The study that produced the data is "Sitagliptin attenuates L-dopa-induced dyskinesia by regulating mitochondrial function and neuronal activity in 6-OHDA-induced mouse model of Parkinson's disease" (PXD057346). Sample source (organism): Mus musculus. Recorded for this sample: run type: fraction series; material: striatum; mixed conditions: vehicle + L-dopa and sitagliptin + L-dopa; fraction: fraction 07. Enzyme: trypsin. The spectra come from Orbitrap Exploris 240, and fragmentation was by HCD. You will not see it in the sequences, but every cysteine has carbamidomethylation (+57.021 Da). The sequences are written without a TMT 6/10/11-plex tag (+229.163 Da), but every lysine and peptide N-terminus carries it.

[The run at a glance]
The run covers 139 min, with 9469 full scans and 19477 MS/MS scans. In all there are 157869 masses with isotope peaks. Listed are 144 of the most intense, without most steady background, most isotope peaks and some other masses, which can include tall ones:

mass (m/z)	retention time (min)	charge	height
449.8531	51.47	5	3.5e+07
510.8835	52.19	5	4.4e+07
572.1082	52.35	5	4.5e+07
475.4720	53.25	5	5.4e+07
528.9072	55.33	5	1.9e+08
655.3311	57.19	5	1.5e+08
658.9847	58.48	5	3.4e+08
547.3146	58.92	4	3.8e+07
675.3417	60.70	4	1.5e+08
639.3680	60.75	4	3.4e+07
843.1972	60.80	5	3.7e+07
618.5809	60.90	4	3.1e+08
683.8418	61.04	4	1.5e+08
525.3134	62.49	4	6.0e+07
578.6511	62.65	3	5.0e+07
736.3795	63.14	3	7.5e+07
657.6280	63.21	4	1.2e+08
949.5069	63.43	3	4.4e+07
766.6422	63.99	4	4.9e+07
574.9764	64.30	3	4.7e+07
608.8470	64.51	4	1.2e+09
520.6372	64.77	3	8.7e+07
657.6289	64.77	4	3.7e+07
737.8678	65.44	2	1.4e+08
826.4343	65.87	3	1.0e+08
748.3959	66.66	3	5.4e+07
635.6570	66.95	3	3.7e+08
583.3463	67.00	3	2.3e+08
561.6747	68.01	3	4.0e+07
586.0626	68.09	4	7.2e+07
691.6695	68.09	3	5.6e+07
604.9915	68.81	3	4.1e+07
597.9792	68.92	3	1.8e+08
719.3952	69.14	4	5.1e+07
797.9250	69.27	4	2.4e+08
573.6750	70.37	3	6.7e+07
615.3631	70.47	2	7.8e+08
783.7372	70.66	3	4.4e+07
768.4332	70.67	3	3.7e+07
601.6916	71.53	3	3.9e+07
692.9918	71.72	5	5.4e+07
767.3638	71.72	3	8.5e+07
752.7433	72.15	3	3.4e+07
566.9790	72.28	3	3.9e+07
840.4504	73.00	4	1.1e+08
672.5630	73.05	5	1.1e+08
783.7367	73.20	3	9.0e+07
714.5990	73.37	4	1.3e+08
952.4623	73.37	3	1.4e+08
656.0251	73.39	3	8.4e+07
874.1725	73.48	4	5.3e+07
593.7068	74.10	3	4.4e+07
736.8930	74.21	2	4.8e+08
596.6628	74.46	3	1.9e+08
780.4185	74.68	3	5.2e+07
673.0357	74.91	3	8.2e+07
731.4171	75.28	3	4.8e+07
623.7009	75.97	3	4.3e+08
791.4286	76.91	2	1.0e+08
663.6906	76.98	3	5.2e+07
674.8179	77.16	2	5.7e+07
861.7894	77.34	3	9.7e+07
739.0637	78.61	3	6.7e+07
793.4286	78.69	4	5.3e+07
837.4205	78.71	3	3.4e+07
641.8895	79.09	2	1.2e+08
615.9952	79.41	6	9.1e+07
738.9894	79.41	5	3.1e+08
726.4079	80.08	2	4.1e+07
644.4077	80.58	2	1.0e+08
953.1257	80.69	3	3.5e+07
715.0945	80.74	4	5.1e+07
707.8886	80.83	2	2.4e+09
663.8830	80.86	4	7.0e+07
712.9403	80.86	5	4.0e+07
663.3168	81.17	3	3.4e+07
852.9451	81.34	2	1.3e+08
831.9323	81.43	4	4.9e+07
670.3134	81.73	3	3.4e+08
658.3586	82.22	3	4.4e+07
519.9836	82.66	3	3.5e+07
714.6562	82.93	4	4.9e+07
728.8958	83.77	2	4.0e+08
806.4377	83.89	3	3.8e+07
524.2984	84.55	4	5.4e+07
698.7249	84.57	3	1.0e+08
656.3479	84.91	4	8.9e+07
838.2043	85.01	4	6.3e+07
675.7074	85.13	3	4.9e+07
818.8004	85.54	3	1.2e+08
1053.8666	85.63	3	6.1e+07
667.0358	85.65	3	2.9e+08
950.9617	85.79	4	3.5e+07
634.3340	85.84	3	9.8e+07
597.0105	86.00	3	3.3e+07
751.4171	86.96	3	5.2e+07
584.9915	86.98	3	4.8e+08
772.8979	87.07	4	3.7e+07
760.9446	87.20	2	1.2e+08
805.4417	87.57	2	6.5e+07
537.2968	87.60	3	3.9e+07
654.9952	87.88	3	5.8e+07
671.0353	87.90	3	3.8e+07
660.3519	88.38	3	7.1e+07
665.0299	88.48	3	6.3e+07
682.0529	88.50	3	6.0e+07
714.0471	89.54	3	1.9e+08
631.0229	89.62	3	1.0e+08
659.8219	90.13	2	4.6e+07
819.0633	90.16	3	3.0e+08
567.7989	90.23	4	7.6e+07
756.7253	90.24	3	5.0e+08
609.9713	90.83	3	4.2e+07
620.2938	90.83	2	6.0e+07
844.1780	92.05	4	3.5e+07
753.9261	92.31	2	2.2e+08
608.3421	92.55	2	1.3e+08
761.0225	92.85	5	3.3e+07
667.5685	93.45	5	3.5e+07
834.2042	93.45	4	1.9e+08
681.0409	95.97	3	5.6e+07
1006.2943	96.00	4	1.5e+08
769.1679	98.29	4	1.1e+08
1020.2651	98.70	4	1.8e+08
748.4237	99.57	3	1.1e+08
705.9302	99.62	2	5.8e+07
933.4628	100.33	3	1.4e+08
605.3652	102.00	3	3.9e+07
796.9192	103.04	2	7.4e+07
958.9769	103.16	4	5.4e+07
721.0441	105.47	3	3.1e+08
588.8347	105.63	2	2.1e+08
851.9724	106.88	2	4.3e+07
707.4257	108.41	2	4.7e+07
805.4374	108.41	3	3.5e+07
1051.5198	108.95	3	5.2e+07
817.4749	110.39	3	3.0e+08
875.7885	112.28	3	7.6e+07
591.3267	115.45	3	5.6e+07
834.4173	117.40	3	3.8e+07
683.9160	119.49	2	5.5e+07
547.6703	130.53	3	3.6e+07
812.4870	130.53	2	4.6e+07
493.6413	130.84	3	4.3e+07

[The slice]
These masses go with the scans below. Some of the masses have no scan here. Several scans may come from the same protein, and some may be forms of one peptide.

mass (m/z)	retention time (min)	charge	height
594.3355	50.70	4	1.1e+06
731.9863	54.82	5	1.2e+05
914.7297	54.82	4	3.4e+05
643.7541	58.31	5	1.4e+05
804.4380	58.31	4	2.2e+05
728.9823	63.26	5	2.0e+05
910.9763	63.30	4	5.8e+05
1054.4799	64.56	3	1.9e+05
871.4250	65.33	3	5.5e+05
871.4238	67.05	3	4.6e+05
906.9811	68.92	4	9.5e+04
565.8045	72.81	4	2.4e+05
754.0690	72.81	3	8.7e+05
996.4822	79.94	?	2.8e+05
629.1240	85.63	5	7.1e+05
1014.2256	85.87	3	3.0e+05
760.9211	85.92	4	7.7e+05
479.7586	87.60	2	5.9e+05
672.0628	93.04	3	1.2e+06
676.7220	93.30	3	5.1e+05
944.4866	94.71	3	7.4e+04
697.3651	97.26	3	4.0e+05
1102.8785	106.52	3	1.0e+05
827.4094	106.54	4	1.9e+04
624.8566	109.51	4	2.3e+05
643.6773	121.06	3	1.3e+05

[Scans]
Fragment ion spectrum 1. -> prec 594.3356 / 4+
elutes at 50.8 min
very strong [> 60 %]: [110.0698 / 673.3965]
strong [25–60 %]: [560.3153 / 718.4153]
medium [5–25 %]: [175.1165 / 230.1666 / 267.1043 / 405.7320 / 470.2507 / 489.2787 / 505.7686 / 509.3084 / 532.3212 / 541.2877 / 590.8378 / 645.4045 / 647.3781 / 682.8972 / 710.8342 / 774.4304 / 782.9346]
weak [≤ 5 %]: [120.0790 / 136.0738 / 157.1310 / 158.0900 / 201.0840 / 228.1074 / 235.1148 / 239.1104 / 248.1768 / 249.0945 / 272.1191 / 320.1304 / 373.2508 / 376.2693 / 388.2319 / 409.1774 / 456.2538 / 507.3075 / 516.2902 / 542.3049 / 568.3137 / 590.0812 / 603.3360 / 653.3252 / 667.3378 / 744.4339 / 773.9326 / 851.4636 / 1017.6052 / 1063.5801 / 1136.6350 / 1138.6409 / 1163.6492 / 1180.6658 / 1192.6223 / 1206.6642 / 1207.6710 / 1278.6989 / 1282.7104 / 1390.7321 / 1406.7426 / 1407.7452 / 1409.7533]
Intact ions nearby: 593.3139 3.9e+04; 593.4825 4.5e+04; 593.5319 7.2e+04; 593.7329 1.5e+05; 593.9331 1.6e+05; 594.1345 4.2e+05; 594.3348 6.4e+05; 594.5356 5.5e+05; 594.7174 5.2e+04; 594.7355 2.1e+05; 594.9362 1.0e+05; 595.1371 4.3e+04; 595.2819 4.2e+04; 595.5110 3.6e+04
What it could be:
- TGTALHEAALYGKTEVVR: near certain
Source protein: Caskin-2 (Caskin2, Q8VHK1)
Marked peaks: 110.07 (immonium H) | 136.07 (immonium Y) | 158.09 (y1-NH3+) | 175.12 (y1+) | 201.08 (int EA) | 230.17 (cleaved tag) | 239.11 (int HE-CO) | 249.09 (int HE-H2O) | 267.10 (int HE) | 272.12 (int EAA) | 373.25 (y3+) | 388.23 (b2+) | 405.73 (b6++) | 409.18 (int HEAA) | 470.25 (b7++) | 489.28 (b3+) | 505.77 (b8++) | 509.31 (y7++) | 532.32 (a4+) | 541.29 (b9++) | 542.30 (b4-H2O+) | 560.32 (b4+) | 590.08 (precursor-NH3++++) | 590.84 (y8++) | 603.34 (y5+) | 645.40 (a5+) | 647.38 (y9++) | 673.40 (b5+) | 682.90 (y10++) | 718.42 (y11++) | 773.93 (y12-H2O++) | 774.43 (y12-H2O++ iso1) | 782.93 (y12++) | 851.46 (y13++) | 1017.61 (y7+) | 1163.65 (y8-NH3+) | 1180.67 (y8+)

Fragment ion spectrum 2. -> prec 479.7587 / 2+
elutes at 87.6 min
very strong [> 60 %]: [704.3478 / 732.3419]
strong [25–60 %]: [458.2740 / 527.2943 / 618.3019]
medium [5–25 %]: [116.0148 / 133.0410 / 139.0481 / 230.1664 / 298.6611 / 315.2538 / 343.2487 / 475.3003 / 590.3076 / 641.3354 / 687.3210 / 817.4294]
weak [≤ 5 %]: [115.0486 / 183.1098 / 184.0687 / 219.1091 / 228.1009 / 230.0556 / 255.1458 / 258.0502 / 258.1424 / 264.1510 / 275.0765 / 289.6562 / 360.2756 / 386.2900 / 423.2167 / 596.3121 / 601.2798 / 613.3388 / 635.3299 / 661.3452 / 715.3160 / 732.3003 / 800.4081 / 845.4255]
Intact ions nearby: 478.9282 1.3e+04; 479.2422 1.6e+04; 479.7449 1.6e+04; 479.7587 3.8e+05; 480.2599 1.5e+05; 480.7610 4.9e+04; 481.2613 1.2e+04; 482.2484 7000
What it could be: no reliable match

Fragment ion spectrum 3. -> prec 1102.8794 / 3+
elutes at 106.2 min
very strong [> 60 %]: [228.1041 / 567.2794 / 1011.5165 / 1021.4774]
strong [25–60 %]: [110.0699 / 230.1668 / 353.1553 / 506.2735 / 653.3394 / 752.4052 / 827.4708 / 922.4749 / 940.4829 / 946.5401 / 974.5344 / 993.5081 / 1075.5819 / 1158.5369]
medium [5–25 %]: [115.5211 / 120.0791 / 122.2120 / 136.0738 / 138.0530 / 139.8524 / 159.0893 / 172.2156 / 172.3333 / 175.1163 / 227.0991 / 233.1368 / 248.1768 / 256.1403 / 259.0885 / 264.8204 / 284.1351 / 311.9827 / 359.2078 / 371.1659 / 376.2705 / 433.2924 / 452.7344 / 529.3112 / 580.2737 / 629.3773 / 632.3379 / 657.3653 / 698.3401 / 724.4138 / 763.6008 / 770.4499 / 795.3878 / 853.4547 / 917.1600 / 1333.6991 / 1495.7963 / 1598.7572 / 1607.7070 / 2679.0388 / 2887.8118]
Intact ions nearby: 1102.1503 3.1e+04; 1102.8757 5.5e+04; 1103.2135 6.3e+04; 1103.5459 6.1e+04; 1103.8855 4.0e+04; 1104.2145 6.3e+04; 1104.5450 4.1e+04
What it could be:
- EFFVTSAPWSVIDQQAIHPELN[Deamidated]GATYR: very likely
Source protein: C-terminal-binding protein 2 (Ctbp2, P56546)
Marked peaks: 110.07 (immonium H) | 120.08 (immonium F) | 136.07 (immonium Y) | 159.09 (immonium W) | 175.12 (y1+) | 227.10 (int PE) | 230.17 (cleaved tag) | 256.14 (int PW-CO) | 284.14 (int PW) | 353.16 (int PWS-H2O) | 359.21 (b1+) | 371.17 (int PWS) | 506.27 (b2+) | 567.28 (y5+) | 653.34 (b3+) | 698.34 (int PWSVID) | 724.41 (a4+) | 752.41 (b4+) | 795.39 (y7+) | 853.45 (b5+) | 922.47 (b6-H2O+) | 940.48 (b6+) | 993.51 (b7-H2O+) | 1011.52 (b7+) | 1021.48 (y9+) | 1158.54 (y10+) | 1598.76 (y14+)

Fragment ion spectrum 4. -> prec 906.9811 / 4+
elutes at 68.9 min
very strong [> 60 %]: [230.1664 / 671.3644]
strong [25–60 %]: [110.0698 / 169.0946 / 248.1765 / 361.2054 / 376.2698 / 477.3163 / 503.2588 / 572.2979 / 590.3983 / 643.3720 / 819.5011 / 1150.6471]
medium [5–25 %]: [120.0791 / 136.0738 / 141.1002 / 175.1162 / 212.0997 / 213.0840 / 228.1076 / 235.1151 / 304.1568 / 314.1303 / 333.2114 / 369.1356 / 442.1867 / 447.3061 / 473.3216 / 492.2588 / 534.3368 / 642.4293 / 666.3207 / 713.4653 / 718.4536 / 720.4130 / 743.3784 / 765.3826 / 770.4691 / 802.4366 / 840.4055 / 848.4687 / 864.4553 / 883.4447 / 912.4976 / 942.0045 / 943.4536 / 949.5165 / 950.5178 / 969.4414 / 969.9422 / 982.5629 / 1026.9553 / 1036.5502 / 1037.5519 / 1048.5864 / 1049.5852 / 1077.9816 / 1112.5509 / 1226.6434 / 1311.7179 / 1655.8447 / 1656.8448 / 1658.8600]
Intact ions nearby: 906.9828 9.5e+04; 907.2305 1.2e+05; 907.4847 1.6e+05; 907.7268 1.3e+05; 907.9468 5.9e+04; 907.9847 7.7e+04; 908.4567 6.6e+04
What it could be:
- MPNVPN[Deamidated]TQPAIMKPTEEHPAYTQITK: likely
- MPNVPNTQPAIMKPTEEHPAYTQITK with an M+1 precursor: long shot
Either deamidation, or the instrument picked a heavier isotope.
Source protein: Secretory carrier-associated membrane protein 1 (Scamp1, Q8K021)
Marked peaks under the best match: 110.07 (immonium H) | 136.07 (immonium Y) | 230.17 (cleaved tag) | 314.13 (int PN[Deamidated]T) | 333.21 (a1+) | 361.21 (b1+) | 376.27 (y1+) | 442.19 (int PN[Deamidated]TQ) | 477.32 (y2+) | 572.30 (b3+) | 590.40 (y3+) | 643.37 (a4+) | 671.36 (b4+) | 718.45 (y4+) | 770.47 (int PAIMK) | 819.50 (y5+) | 883.44 (b6+) | 982.56 (y6+) | 1112.55 (b8+) | 1150.65 (y8+)

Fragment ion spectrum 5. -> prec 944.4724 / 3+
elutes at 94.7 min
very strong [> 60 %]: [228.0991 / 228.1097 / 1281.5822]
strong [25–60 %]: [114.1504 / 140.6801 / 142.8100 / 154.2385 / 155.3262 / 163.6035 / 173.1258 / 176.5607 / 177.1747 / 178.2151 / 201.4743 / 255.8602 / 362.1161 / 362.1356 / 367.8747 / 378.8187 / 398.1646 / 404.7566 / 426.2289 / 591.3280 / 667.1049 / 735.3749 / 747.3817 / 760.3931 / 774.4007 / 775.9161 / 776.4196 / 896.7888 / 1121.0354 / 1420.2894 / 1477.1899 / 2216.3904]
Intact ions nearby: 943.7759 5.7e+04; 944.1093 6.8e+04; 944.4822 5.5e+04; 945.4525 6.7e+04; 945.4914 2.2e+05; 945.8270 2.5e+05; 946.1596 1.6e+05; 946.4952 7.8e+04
What it could be:
- VFDGSITKEN[Deamidated]YNQEWWSLR: toss-up
Source protein: Angiotensin-converting enzyme (Ace, P09470), if the peptide is right
Marked peaks: 591.33 (b3+) | 735.37 (b5+) | 747.38 (y5+) | 775.92 (b10++) | 776.42 (b10++ iso1) | 1121.04 (y16++) | 1281.58 (y9+)

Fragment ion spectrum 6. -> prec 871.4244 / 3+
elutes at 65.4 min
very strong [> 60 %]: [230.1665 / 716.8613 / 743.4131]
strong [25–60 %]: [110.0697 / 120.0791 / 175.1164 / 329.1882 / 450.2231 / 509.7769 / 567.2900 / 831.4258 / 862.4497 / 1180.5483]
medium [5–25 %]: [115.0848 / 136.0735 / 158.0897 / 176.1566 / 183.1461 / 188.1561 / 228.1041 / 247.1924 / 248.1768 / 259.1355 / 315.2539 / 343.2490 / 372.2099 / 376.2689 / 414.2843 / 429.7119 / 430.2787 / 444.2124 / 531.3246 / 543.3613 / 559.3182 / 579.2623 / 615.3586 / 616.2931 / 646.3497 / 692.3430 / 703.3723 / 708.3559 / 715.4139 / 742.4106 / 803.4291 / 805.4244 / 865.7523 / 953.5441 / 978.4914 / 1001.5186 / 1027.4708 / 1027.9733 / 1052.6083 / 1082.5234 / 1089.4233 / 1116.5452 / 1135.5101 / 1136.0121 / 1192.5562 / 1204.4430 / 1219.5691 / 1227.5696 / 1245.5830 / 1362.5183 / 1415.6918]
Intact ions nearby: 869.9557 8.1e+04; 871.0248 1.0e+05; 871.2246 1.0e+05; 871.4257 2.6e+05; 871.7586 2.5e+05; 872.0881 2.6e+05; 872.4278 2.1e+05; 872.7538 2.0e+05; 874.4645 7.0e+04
What it could be:
- ISESGQFSDGLEDRGLLESSTR: near certain
Source protein: Transmembrane protein 163 (Tmem163, Q8C996)
Marked peaks: 120.08 (immonium F) | 158.09 (y1-NH3+) | 175.12 (y1+) | 230.17 (cleaved tag) | 259.14 (y2-NH3+) | 315.25 (a1+) | 343.25 (b1+) | 430.28 (b2+) | 450.22 (y4+) | 509.78 (y9++) | 531.32 (a3+) | 559.32 (b3+) | 567.29 (y10++) | 579.26 (y5+) | 646.35 (b4+) | 692.34 (y6+) | 703.37 (b5+) | 716.86 (y13++) | 803.43 (a6+) | 805.42 (y7+) | 831.43 (b6+) | 862.45 (y8+) | 865.75 (precursor-NH3+++) | 978.49 (b7+) | 1001.52 (y9-NH3+) | 1027.47 (y19++) | 1027.97 (y19++ iso1) | 1116.55 (y10-NH3+) | 1135.51 (y21++) | 1136.01 (y21++ iso1) | 1180.55 (b9+) | 1219.57 (b10-H2O+) | 1245.58 (y11-NH3+) | 1415.69 (y13-NH3+)

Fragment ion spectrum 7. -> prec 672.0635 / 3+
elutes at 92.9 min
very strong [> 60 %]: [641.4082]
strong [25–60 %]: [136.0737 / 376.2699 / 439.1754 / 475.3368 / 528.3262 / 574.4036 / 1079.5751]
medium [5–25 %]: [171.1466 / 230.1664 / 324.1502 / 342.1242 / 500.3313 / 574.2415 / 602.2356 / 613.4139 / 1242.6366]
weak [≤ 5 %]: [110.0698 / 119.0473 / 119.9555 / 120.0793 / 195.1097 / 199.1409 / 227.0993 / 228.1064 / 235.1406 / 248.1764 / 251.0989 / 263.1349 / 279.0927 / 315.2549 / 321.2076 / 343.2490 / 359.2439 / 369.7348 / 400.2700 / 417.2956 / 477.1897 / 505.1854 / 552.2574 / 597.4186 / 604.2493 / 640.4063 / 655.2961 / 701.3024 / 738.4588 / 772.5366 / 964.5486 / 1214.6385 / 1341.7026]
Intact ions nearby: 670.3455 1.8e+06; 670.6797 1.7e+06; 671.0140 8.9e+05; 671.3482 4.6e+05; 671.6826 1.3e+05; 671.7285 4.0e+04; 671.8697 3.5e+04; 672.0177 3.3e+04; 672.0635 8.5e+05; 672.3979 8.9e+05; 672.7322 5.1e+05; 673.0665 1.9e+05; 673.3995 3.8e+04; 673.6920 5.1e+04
What it could be:
- LGQLPPEDYVVVVK: near certain
Source protein: Protein-tyrosine kinase 2-beta (Ptk2b, Q9QVP9)
Marked peaks: 136.07 (immonium Y) | 171.15 (int VV-CO) | 195.11 (int PP) | 199.14 (int VV) | 227.10 (int PE) | 230.17 (cleaved tag) | 235.14 (int YV-CO) | 251.10 (int DY-CO) | 263.13 (int YV) | 279.09 (int DY) | 315.25 (a1+) | 324.15 (int PPE) | 342.12 (int PED) | 343.25 (b1+) | 359.24 (y1-NH3+) | 376.27 (y1+) | 400.27 (b2+) | 439.18 (int PPED) | 475.34 (y2+) | 500.33 (a3+) | 505.19 (int PEDY) | 528.33 (b3+) | 574.40 (y3+) | 602.24 (int PPEDY) | 604.25 (int PEDYV) | 613.41 (a4+) | 641.41 (b4+) | 701.30 (int PPEDYV) | 738.46 (b5+) | 772.54 (y5+) | 964.55 (b7+) | 1079.58 (b8+) | 1214.64 (a9+) | 1242.64 (b9+) | 1341.70 (b10+)

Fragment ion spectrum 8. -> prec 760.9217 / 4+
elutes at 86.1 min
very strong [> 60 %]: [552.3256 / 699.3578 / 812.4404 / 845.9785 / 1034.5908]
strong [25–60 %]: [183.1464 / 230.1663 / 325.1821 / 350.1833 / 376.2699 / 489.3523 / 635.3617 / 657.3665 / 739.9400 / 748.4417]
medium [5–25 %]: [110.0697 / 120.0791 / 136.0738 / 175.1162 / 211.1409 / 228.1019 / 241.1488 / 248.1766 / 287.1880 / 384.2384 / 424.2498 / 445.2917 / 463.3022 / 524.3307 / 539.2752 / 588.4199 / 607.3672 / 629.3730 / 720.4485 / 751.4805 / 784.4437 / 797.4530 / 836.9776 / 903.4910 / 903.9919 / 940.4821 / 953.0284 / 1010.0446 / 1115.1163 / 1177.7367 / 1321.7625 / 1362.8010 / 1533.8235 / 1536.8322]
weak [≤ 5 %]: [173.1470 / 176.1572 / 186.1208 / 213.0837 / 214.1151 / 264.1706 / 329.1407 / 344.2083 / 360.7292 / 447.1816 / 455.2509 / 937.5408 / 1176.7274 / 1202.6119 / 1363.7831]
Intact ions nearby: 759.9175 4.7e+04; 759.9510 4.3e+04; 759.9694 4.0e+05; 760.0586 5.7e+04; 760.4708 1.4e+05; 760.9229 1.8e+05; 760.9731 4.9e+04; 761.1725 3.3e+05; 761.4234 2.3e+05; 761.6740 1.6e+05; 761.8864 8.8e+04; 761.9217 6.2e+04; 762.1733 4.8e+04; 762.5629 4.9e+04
What it could be:
- GPPAM[Oxidation]LPINVDPDSKPGEYVLK: near certain
Source protein: Protein furry homolog (Fry, E9Q8I9)
Marked peaks: 136.07 (immonium Y) | 183.15 (int LP-CO) | 186.12 (int NV-CO) | 211.14 (int LP) | 213.08 (int DP) | 214.12 (int NV) | 230.17 (cleaved tag) | 287.19 (b1+) | 325.18 (int PIN) | 329.14 (int NVD) | 376.27 (y1+) | 384.24 (b2+) | 424.25 (int PINV) | 445.29 (int SK) | 447.18 (int PGEY) | 489.35 (y2+) | 524.33 (a4+) | 539.28 (int PINVD) | 552.33 (b4+) | 588.42 (y3+) | 635.36 (b5-CH4SO+) | 657.37 (int PDSK) | 699.36 (b5+) | 739.94 (y9++) | 748.44 (b6-CH4SO+) | 751.48 (y4+) | 784.44 (a6+) | 797.45 (y10++) | 812.44 (b6+) | 836.98 (y11-H2O++) | 845.98 (y11++) | 903.49 (y12++) | 903.99 (y12++ iso1) | 937.54 (y6+) | 953.03 (y13++) | 1010.04 (y14++) | 1034.59 (y7+) | 1115.12 (y16++)

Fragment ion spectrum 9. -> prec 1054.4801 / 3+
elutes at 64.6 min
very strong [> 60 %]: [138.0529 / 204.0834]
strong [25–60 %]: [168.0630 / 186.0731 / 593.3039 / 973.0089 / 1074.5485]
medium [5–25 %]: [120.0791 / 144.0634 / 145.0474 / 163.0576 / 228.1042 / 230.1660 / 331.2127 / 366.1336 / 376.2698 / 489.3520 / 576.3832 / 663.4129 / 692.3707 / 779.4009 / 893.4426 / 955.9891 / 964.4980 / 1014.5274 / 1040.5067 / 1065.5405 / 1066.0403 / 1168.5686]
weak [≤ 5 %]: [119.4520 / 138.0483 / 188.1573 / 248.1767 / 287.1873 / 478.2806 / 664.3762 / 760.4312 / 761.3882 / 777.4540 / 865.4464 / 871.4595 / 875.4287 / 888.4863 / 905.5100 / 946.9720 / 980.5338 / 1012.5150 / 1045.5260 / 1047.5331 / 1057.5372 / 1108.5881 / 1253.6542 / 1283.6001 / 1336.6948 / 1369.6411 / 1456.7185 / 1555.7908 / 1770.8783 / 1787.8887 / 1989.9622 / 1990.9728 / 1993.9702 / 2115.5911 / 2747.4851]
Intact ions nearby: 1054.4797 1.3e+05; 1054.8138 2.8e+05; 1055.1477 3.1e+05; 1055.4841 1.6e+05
What it could be:
- TFDVSNFQNSSIK plus an N-glycan near 1216 Da; its composition is open: very likely
Source protein: Angiotensin-converting enzyme (Ace, P09470)
Marked peaks: 120.08 (immonium F) | 138.05 (oxonium HexNAc fragment) | 144.06 (oxonium HexNAc fragment) | 168.06 (oxonium HexNAc-2H2O) | 186.07 (oxonium HexNAc-H2O) | 204.08 (oxonium HexNAc) | 230.17 (cleaved tag) | 331.21 (b1+) | 366.13 (oxonium HexHexNAc) | 376.27 (y1+) | 478.28 (b2+) | 489.35 (y2+) | 576.38 (y3+) | 593.30 (b3+) | 663.41 (y4+) | 664.38 (a4+) | 692.37 (b4+) | 760.43 (y5-NH3+) | 761.39 (b5-H2O+) | 777.45 (y5+) | 779.40 (b5+) | 865.45 (a6+) | 875.43 (b6-H2O+) | 888.49 (y6-NH3+) | 893.44 (b6+) | 905.51 (y6+) | 973.01 (Y0++) | 1012.52 (a7+) | 1040.51 (b7+) | 1074.55 (Y1++) | 1168.57 (b8+) | 1253.65 (y9+) | 1369.64 (b10+)

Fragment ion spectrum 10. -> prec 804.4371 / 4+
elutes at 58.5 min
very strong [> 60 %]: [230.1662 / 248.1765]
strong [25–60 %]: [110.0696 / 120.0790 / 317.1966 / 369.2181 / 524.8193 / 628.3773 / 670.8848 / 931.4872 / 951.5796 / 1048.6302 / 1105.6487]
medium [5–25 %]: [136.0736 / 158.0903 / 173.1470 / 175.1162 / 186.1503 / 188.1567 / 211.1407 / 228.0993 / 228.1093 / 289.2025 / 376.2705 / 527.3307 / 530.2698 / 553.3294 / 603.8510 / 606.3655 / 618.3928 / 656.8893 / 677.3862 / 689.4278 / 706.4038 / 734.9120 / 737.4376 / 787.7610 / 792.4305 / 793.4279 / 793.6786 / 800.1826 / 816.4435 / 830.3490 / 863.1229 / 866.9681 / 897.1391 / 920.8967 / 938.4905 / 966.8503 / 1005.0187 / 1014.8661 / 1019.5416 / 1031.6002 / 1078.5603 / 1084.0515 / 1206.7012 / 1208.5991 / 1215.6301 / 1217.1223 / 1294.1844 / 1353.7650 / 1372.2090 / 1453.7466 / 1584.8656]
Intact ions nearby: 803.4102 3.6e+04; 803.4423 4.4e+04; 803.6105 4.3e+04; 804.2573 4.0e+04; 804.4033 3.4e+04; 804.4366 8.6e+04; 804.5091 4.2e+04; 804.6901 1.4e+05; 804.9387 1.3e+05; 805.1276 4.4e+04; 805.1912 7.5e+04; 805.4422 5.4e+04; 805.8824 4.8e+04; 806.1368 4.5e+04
What it could be:
- SPLTPEKEAGYTEFTGPPQKPPR: near certain
Source protein: Protein-tyrosine kinase 2-beta (Ptk2b, Q9QVP9)
Marked peaks: 120.08 (immonium F) | 136.07 (immonium Y) | 158.09 (y1-NH3+) | 175.12 (y1+) | 211.14 (int PL) | 230.17 (cleaved tag) | 289.20 (a1+) | 317.20 (b1+) | 369.22 (y3+) | 524.82 (y7++) | 527.33 (b3+) | 553.33 (y8++) | 603.85 (y9++) | 606.37 (b7++) | 628.38 (b4+) | 670.88 (b8++) | 677.39 (y10++) | 706.40 (b9++) | 734.91 (b10++) | 787.76 (y17+++) | 792.43 (y12++) | 800.18 (precursor-NH3++++) | 816.44 (b11++) | 863.12 (y19+++) | 866.97 (b12++) | 931.49 (b13++) | 951.58 (y6+) | 966.85 (y22+++) | 1005.02 (b14++) | 1031.60 (y7-NH3+) | 1048.63 (y7+) | 1084.05 (b16++) | 1105.65 (y8+) | 1206.70 (y9+) | 1294.18 (y19++) | 1353.77 (y10+)

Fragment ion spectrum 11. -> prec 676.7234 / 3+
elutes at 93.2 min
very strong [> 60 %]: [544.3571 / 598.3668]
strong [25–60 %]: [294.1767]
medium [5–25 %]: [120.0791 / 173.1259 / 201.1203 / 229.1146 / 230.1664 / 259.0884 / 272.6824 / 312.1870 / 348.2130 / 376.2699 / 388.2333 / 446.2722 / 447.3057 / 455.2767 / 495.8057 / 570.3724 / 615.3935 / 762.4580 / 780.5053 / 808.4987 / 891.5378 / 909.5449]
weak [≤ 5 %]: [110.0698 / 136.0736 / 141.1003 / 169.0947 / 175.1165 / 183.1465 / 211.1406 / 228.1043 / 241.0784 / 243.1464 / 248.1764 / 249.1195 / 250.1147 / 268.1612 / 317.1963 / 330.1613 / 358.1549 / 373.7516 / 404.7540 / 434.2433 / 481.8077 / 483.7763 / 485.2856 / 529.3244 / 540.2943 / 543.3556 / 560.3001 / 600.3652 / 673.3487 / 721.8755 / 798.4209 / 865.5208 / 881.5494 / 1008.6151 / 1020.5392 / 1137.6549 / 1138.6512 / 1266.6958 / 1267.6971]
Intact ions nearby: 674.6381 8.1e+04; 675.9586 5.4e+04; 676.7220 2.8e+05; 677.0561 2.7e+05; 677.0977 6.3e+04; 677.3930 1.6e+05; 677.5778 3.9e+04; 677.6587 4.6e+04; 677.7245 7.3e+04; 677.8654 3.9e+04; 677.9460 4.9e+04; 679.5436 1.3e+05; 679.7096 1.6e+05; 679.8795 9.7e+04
What it could be:
- SAPLPLTVEEFAPAK: near certain
Source protein: Apoptotic chromatin condensation inducer in the nucleus (Acin1, Q9JIX8)
Marked peaks: 120.08 (immonium F) | 141.10 (int AP-CO) | 169.09 (int AP) | 173.13 (int TV-CO) | 183.15 (int PL-CO) | 201.12 (int TV) | 211.14 (int PL) | 229.11 (int VE) | 230.17 (cleaved tag) | 241.08 (int EE-H2O) | 259.09 (int EE) | 272.68 (y3++) | 294.18 (int PLT-H2O) | 312.19 (int PLT) | 317.20 (b1+) | 330.16 (int TVE) | 358.15 (int VEE) | 376.27 (y1+) | 388.23 (b2+) | 447.31 (y2+) | 485.29 (b3+) | 540.29 (int PLTVE) | 544.36 (y3+) | 570.37 (a4+) | 598.37 (b4+) | 615.39 (y4+) | 762.46 (y5+) | 780.51 (a6+) | 808.50 (b6+) | 881.55 (a7+) | 891.54 (b7-H2O+) | 909.54 (b7+) | 1008.62 (b8+) | 1020.54 (y7+) | 1137.65 (b9+) | 1138.65 (b9+ iso1) | 1266.70 (b10+) | 1267.70 (b10+ iso1)

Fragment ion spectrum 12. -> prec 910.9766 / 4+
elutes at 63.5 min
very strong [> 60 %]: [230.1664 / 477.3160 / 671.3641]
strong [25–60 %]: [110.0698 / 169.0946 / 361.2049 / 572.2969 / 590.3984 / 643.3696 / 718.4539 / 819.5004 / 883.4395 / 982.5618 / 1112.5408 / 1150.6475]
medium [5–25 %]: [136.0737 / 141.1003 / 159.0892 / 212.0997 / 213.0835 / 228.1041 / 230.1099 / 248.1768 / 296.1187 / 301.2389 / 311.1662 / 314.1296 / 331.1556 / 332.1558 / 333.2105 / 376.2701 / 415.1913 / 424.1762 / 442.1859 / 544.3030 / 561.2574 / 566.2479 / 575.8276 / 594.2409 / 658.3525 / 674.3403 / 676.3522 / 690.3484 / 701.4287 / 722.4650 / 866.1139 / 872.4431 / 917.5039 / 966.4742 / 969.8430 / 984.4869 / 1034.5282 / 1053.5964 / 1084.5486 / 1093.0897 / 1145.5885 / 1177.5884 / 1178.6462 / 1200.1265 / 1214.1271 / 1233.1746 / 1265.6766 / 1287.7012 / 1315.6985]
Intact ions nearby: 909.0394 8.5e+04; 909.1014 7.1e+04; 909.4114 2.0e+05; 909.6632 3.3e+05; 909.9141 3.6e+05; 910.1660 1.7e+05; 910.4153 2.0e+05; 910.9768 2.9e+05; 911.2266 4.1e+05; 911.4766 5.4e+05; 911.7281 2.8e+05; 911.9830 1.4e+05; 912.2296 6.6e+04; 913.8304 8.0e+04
What it could be:
- MPNVPN[Deamidated]TQPAIM[Oxidation]KPTEEHPAYTQITK: very likely
Source protein: Secretory carrier-associated membrane protein 1 (Scamp1, Q8K021)
Marked peaks: 110.07 (immonium H) | 136.07 (immonium Y) | 141.10 (int PA-CO) | 169.09 (int PA) | 212.10 (int PN) | 213.08 (int PN[Deamidated]) | 230.11 (int TQ) | 230.17 (cleaved tag) | 296.12 (int PN[Deamidated]T-H2O) | 311.17 (int PNV) | 314.13 (int PN[Deamidated]T) | 332.16 (int AIM[Oxidation]) | 333.21 (a1+) | 361.20 (b1+) | 376.27 (y1+) | 442.19 (int PN[Deamidated]TQ) | 477.32 (y2+) | 544.30 (a3+) | 561.26 (int PAYTQ) | 572.30 (b3+) | 575.83 (y8++) | 590.40 (y3+) | 594.24 (int PTEEH) | 643.37 (a4+) | 671.36 (b4+) | 674.34 (int PAYTQI) | 701.43 (y4-NH3+) | 718.45 (y4+) | 819.50 (y5+) | 872.44 (y13++) | 883.44 (b6+) | 966.47 (b7-H2O+) | 982.56 (y6+) | 984.49 (b7+) | 1053.60 (y7+) | 1084.55 (a8+) | 1112.54 (b8+) | 1150.65 (y8+) | 1177.59 (b17++) | 1287.70 (y9+)

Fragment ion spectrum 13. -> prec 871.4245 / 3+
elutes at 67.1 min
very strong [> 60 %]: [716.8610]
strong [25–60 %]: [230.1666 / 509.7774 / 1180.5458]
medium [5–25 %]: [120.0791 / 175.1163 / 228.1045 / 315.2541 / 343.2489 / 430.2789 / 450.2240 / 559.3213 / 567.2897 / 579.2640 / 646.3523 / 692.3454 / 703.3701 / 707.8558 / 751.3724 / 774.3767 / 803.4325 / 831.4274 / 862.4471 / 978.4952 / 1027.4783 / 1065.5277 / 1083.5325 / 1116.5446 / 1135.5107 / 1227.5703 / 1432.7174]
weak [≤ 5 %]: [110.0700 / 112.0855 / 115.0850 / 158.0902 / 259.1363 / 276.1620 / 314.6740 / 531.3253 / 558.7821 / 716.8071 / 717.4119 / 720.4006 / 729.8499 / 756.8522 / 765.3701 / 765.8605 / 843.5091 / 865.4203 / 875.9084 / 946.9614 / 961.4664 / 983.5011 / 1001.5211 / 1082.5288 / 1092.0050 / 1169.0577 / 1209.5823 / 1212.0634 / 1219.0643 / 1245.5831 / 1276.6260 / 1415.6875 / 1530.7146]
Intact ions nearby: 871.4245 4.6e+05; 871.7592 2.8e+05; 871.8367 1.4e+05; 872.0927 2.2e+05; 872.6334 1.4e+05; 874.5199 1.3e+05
Same precursor as scan 6, but 2 min later. Recurring here: that scan's y5+, y6+, y8+, y9++, y10++, y13++, y19++ and y21++.
What it could be:
- ISESGQFSDGLEDRGLLESSTR: near certain
Source protein: Transmembrane protein 163 (Tmem163, Q8C996)
Marked peaks: 112.09 (immonium R-NH3) | 120.08 (immonium F) | 158.09 (y1-NH3+) | 175.12 (y1+) | 230.17 (cleaved tag) | 259.14 (y2-NH3+) | 276.16 (y2+) | 315.25 (a1+) | 343.25 (b1+) | 430.28 (b2+) | 450.22 (y4+) | 509.78 (y9++) | 531.33 (a3+) | 558.78 (y10-NH3++) | 559.32 (b3+) | 567.29 (y10++) | 579.26 (y5+) | 646.35 (b4+) | 692.35 (y6+) | 703.37 (b5+) | 707.86 (y13-H2O++) | 716.86 (y13++) | 765.37 (y14-H2O++) | 765.86 (y14-NH3++) | 774.38 (y14++) | 803.43 (a6+) | 831.43 (b6+) | 862.45 (y8+) | 865.42 (precursor-H2O+++) | 875.91 (b14++) | 961.47 (b7-NH3+) | 978.50 (b7+) | 1001.52 (y9-NH3+) | 1027.48 (y19++) | 1065.53 (b8+) | 1092.01 (y20++) | 1116.54 (y10-NH3+) | 1135.51 (y21++) | 1169.06 (b20++) | 1180.55 (b9+) | 1245.58 (y11-NH3+) | 1415.69 (y13-NH3+) | 1432.72 (y13+) | 1530.71 (y14-NH3+)

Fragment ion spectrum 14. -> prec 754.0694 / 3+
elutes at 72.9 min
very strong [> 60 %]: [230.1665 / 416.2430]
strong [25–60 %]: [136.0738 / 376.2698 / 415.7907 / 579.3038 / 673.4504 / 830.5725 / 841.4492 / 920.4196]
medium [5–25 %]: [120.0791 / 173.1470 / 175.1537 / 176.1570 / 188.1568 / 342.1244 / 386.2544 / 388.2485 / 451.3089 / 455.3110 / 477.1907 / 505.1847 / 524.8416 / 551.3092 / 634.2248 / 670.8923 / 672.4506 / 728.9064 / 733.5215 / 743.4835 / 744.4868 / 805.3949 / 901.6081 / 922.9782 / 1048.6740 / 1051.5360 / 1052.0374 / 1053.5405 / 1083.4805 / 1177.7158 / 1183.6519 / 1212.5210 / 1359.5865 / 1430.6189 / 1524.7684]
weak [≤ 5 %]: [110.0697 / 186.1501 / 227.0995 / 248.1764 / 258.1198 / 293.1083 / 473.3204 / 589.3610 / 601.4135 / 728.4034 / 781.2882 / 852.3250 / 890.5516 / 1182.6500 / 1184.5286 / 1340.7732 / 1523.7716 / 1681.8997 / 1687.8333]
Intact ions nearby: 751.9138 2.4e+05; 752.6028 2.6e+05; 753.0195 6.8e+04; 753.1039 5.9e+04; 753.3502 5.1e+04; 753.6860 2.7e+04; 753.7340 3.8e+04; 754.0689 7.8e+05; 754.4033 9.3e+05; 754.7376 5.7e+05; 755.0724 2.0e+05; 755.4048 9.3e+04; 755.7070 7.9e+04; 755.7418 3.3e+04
What it could be:
- WYPEDYEFAPKK: near certain
Source protein: Oligoribonuclease, mitochondrial (Rexo2, Q9D8S4)
Marked peaks: 120.08 (immonium F) | 136.07 (immonium Y) | 227.10 (int PE) | 230.17 (cleaved tag) | 293.11 (int YE) | 342.12 (int PED) | 376.27 (y1+) | 388.25 (a1+) | 415.79 (y3++) | 416.24 (b1+) | 451.31 (y4++) | 455.31 (int PK) | 505.18 (int YPED) | 524.84 (y5++) | 551.31 (a2+) | 579.30 (b2+) | 589.36 (y6++) | 634.22 (int PEDYE) | 670.89 (y7++) | 728.40 (y8++) | 728.91 (y8++ iso1) | 733.52 (y2+) | 781.29 (int PEDYEF) | 805.39 (b4+) | 830.57 (y3+) | 841.45 (y10++) | 901.61 (y4+) | 920.42 (b5+) | 922.98 (y11++) | 1048.67 (y5+) | 1083.48 (b6+) | 1177.72 (y6+) | 1184.53 (a7+) | 1212.52 (b7+) | 1340.77 (y7+) | 1359.59 (b8+) | 1430.62 (b9+) | 1681.90 (y10+)

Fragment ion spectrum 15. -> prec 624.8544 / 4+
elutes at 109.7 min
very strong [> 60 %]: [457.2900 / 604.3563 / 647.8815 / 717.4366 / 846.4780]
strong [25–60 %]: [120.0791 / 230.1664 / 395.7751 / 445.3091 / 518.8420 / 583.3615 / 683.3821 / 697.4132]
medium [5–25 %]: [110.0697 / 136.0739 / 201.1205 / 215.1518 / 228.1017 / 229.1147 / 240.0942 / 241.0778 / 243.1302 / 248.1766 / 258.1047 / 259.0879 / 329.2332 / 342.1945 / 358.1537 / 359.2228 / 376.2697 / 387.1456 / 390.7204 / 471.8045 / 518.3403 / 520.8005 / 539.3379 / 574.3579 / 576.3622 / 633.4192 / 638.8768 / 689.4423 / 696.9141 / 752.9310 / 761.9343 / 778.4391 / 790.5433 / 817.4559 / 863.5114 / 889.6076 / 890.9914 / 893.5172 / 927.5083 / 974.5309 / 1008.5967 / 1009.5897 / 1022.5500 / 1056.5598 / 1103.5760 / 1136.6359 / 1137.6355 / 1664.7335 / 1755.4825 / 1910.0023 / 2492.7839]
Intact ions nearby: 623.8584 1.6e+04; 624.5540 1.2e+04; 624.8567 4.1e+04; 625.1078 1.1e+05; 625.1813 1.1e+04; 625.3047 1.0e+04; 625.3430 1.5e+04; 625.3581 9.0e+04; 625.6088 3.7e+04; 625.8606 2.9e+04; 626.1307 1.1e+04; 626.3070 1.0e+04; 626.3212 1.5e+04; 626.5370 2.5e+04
What it could be:
- VQFLEQEVEEFVGKK: near certain
Source protein: BAG family molecular chaperone regulator 4 (Bag4, Q8CI61)
Marked peaks: 120.08 (immonium F) | 201.12 (int EV-CO) | 229.11 (int EV) | 230.17 (cleaved tag) | 240.09 (int EQ-H2O) | 241.08 (int EE-H2O) | 243.13 (int LE) | 258.10 (int EQ) | 259.09 (int EE) | 329.23 (b1+) | 358.15 (int EVE) | 376.27 (y1+) | 387.15 (int EQE) | 395.78 (y3++) | 445.31 (y4++) | 457.29 (b2+) | 518.84 (y5++) | 574.36 (y6-H2O++) | 576.36 (a3+) | 583.36 (y6++) | 604.36 (b3+) | 638.88 (y7-H2O++) | 647.88 (y7++) | 689.44 (a4+) | 697.41 (y8++) | 717.44 (b4+) | 752.93 (y9-H2O++) | 761.93 (y9++) | 790.54 (y3+) | 817.46 (y10-NH3++) | 846.48 (b5+) | 889.61 (y4+) | 974.53 (b6+) | 1103.58 (b7+)

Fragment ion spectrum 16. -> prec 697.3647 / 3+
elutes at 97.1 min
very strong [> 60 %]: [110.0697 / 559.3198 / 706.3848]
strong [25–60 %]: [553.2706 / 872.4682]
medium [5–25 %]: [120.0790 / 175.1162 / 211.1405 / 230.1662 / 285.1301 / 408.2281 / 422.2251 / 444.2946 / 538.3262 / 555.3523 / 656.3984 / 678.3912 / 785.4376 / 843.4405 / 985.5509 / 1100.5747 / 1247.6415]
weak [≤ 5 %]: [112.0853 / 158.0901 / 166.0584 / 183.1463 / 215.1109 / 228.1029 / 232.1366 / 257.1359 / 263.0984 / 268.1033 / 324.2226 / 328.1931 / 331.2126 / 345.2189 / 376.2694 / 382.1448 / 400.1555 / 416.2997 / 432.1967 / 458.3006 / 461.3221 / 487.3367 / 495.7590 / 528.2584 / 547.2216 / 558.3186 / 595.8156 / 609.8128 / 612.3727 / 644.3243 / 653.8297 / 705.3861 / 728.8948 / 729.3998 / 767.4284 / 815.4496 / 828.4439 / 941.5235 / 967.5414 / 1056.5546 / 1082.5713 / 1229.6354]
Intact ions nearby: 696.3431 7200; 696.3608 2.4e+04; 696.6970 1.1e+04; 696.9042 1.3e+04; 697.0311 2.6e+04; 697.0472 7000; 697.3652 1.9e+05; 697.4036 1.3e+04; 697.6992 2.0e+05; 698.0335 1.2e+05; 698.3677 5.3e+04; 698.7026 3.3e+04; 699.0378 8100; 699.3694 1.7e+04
What it could be:
- TLDFHFDISETPIIGR: near certain
Source protein: Protein furry homolog (Fry, E9Q8I9)
Marked peaks: 110.07 (immonium H) | 112.09 (immonium R-NH3) | 120.08 (immonium F) | 158.09 (y1-NH3+) | 175.12 (y1+) | 183.15 (int PI-CO) | 211.14 (int PI) | 215.11 (y2-NH3+) | 230.17 (cleaved tag) | 232.14 (y2+) | 257.14 (int FH-CO) | 263.10 (int DF) | 285.13 (int FH) | 324.22 (int PII) | 328.19 (y3-NH3+) | 331.21 (b1+) | 345.22 (y3+) | 400.16 (int DFH) | 416.30 (a2+) | 422.23 (b5++) | 432.20 (int FHF) | 444.29 (b2+) | 458.30 (y4+) | 495.76 (b6++) | 538.33 (y5-NH3+) | 547.22 (int DFHF) | 553.27 (b7++) | 555.35 (y5+) | 559.32 (b3+) | 609.81 (b8++) | 644.32 (b9-H2O++) | 656.40 (y6+) | 678.39 (a4+) | 706.38 (b4+) | 767.43 (y7-H2O+) | 785.44 (y7+) | 815.45 (a5+) | 843.44 (b5+) | 872.47 (y8+) | 967.54 (y9-H2O+) | 985.55 (y9+) | 1082.57 (y10-H2O+) | 1100.57 (y10+) | 1229.64 (y11-H2O+) | 1247.64 (y11+)

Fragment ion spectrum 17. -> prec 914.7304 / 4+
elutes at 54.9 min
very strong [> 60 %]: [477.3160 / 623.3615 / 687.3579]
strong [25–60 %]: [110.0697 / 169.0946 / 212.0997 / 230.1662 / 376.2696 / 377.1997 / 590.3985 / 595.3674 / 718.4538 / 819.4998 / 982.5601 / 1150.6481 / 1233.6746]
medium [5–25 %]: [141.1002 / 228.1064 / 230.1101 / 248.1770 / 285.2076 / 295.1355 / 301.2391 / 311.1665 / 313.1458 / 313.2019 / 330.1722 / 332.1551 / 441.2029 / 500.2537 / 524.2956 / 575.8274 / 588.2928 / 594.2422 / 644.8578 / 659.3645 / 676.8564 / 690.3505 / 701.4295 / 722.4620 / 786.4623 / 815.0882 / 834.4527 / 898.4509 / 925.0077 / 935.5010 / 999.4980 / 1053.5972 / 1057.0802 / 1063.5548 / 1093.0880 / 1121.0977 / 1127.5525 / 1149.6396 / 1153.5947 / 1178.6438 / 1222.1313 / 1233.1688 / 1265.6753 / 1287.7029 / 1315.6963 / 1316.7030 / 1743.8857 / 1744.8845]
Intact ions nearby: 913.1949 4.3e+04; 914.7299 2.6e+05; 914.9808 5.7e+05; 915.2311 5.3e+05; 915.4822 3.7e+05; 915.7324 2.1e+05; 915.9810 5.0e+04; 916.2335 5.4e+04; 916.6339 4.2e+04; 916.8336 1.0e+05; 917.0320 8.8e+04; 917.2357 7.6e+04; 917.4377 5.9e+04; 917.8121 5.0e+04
Against scan 12, the neutral mass is about 15.02 Da heavier. The peaks in common include that scan's y3+, y4+, y5+, y6+, y7+, y8+, y8++ and y9+. Shifted by that mass: scan 12's b6+ to 898.45, b7+ to 999.50, b8+ to 1127.55.
What it could be:
- M[Oxidation]PNVPNTQPAIM[Oxidation]KPTEEHPAYTQITK: near certain
Source protein: Secretory carrier-associated membrane protein 1 (Scamp1, Q8K021)
Marked peaks: 110.07 (immonium H) | 141.10 (int PA-CO) | 169.09 (int PA) | 212.10 (int PN) | 230.11 (int TQ) | 230.17 (cleaved tag) | 295.14 (int PNT-H2O) | 311.17 (int PNV) | 313.15 (int PNT) | 332.16 (int PAY) | 376.27 (y1+) | 377.20 (b1+) | 441.20 (int PNTQ) | 477.32 (y2+) | 524.30 (b3-CH4SO+) | 575.83 (y8++) | 588.29 (b3+) | 590.40 (y3+) | 594.24 (int PTEEH) | 623.36 (b4-CH4SO+) | 659.36 (a4+) | 687.36 (b4+) | 701.43 (y4-NH3+) | 718.45 (y4+) | 786.46 (int PAIM[Oxidation]K) | 819.50 (y5+) | 834.45 (b6-CH4SO+) | 898.45 (b6+) | 935.50 (b7-CH4SO+) | 982.56 (y6+) | 999.50 (b7+) | 1053.60 (y7+) | 1063.55 (b8-CH4SO+) | 1127.55 (b8+) | 1150.65 (y8+) | 1287.70 (y9+) | 1743.89 (y13+) | 1744.88 (y13+ iso1)

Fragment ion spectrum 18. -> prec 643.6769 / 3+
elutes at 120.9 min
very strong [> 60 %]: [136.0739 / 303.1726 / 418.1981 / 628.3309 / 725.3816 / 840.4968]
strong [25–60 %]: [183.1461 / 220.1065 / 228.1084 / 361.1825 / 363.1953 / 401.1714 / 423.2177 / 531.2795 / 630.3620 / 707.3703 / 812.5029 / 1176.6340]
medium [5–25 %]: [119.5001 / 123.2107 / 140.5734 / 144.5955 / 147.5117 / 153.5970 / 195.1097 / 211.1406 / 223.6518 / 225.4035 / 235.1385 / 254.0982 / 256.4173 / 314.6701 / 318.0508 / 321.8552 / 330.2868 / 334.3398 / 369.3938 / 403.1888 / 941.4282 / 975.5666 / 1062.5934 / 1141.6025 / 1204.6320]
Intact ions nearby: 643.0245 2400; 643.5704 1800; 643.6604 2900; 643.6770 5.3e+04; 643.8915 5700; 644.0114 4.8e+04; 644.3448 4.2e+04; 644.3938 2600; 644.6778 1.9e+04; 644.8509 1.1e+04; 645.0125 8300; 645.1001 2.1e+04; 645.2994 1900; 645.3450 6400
What it could be: unassigned

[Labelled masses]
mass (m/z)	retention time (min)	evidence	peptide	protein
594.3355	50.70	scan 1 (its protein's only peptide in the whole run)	TGTALHEAALYGKTEVVR	Caskin2 (rests on one peptide)
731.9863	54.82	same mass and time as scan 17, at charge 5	M[Oxidation]PNVPNTQPAIM[Oxidation]KPTEEHPAYTQITK	Scamp1
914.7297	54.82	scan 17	M[Oxidation]PNVPNTQPAIM[Oxidation]KPTEEHPAYTQITK	Scamp1
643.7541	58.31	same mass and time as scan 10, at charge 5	SPLTPEKEAGYTEFTGPPQKPPR	Ptk2b
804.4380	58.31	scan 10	SPLTPEKEAGYTEFTGPPQKPPR	Ptk2b
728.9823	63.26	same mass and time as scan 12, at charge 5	MPNVPN[Deamidated]TQPAIM[Oxidation]KPTEEHPAYTQITK	Scamp1
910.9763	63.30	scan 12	MPNVPN[Deamidated]TQPAIM[Oxidation]KPTEEHPAYTQITK	Scamp1
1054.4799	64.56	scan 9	TFDVSNFQNSSIK plus an N-glycan near 1216 Da; its composition is open	Ace
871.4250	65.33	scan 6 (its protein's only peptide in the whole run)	ISESGQFSDGLEDRGLLESSTR	Tmem163 (rests on one peptide)
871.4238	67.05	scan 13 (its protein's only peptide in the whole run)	ISESGQFSDGLEDRGLLESSTR	Tmem163 (rests on one peptide)
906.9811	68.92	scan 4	MPNVPN[Deamidated]TQPAIMKPTEEHPAYTQITK (uncertain)	Scamp1
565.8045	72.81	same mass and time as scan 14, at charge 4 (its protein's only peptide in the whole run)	WYPEDYEFAPKK	Rexo2 (rests on one peptide)
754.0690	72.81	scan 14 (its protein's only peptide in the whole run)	WYPEDYEFAPKK	Rexo2 (rests on one peptide)
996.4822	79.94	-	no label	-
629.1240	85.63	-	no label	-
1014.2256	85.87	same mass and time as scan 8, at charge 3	GPPAM[Oxidation]LPINVDPDSKPGEYVLK	Fry
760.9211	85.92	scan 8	GPPAM[Oxidation]LPINVDPDSKPGEYVLK	Fry
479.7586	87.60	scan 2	no label	-
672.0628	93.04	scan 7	LGQLPPEDYVVVVK	Ptk2b
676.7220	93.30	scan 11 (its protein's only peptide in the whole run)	SAPLPLTVEEFAPAK	Acin1 (rests on one peptide)
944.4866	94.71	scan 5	VFDGSITKEN[Deamidated]YNQEWWSLR (uncertain)	Ace, if the peptide is right
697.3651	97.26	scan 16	TLDFHFDISETPIIGR	Fry
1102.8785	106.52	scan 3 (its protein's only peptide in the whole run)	EFFVTSAPWSVIDQQAIHPELN[Deamidated]GATYR	Ctbp2 (rests on one peptide)
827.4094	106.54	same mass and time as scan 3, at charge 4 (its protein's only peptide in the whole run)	EFFVTSAPWSVIDQQAIHPELN[Deamidated]GATYR	Ctbp2 (rests on one peptide)
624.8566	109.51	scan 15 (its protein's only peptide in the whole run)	VQFLEQEVEEFVGKK	Bag4 (rests on one peptide)
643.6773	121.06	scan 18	no label	-

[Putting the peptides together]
- Scans 7 and 10: 2 peptides of Protein-tyrosine kinase 2-beta (Ptk2b, Q9QVP9). These scans cover residues 839-861 and 898-911 of its 1009 residues.
- Scans 8 and 16: 2 peptides of Protein furry homolog (Fry, E9Q8I9). These scans cover residues 47-68 and 2335-2350 of its 3020 residues.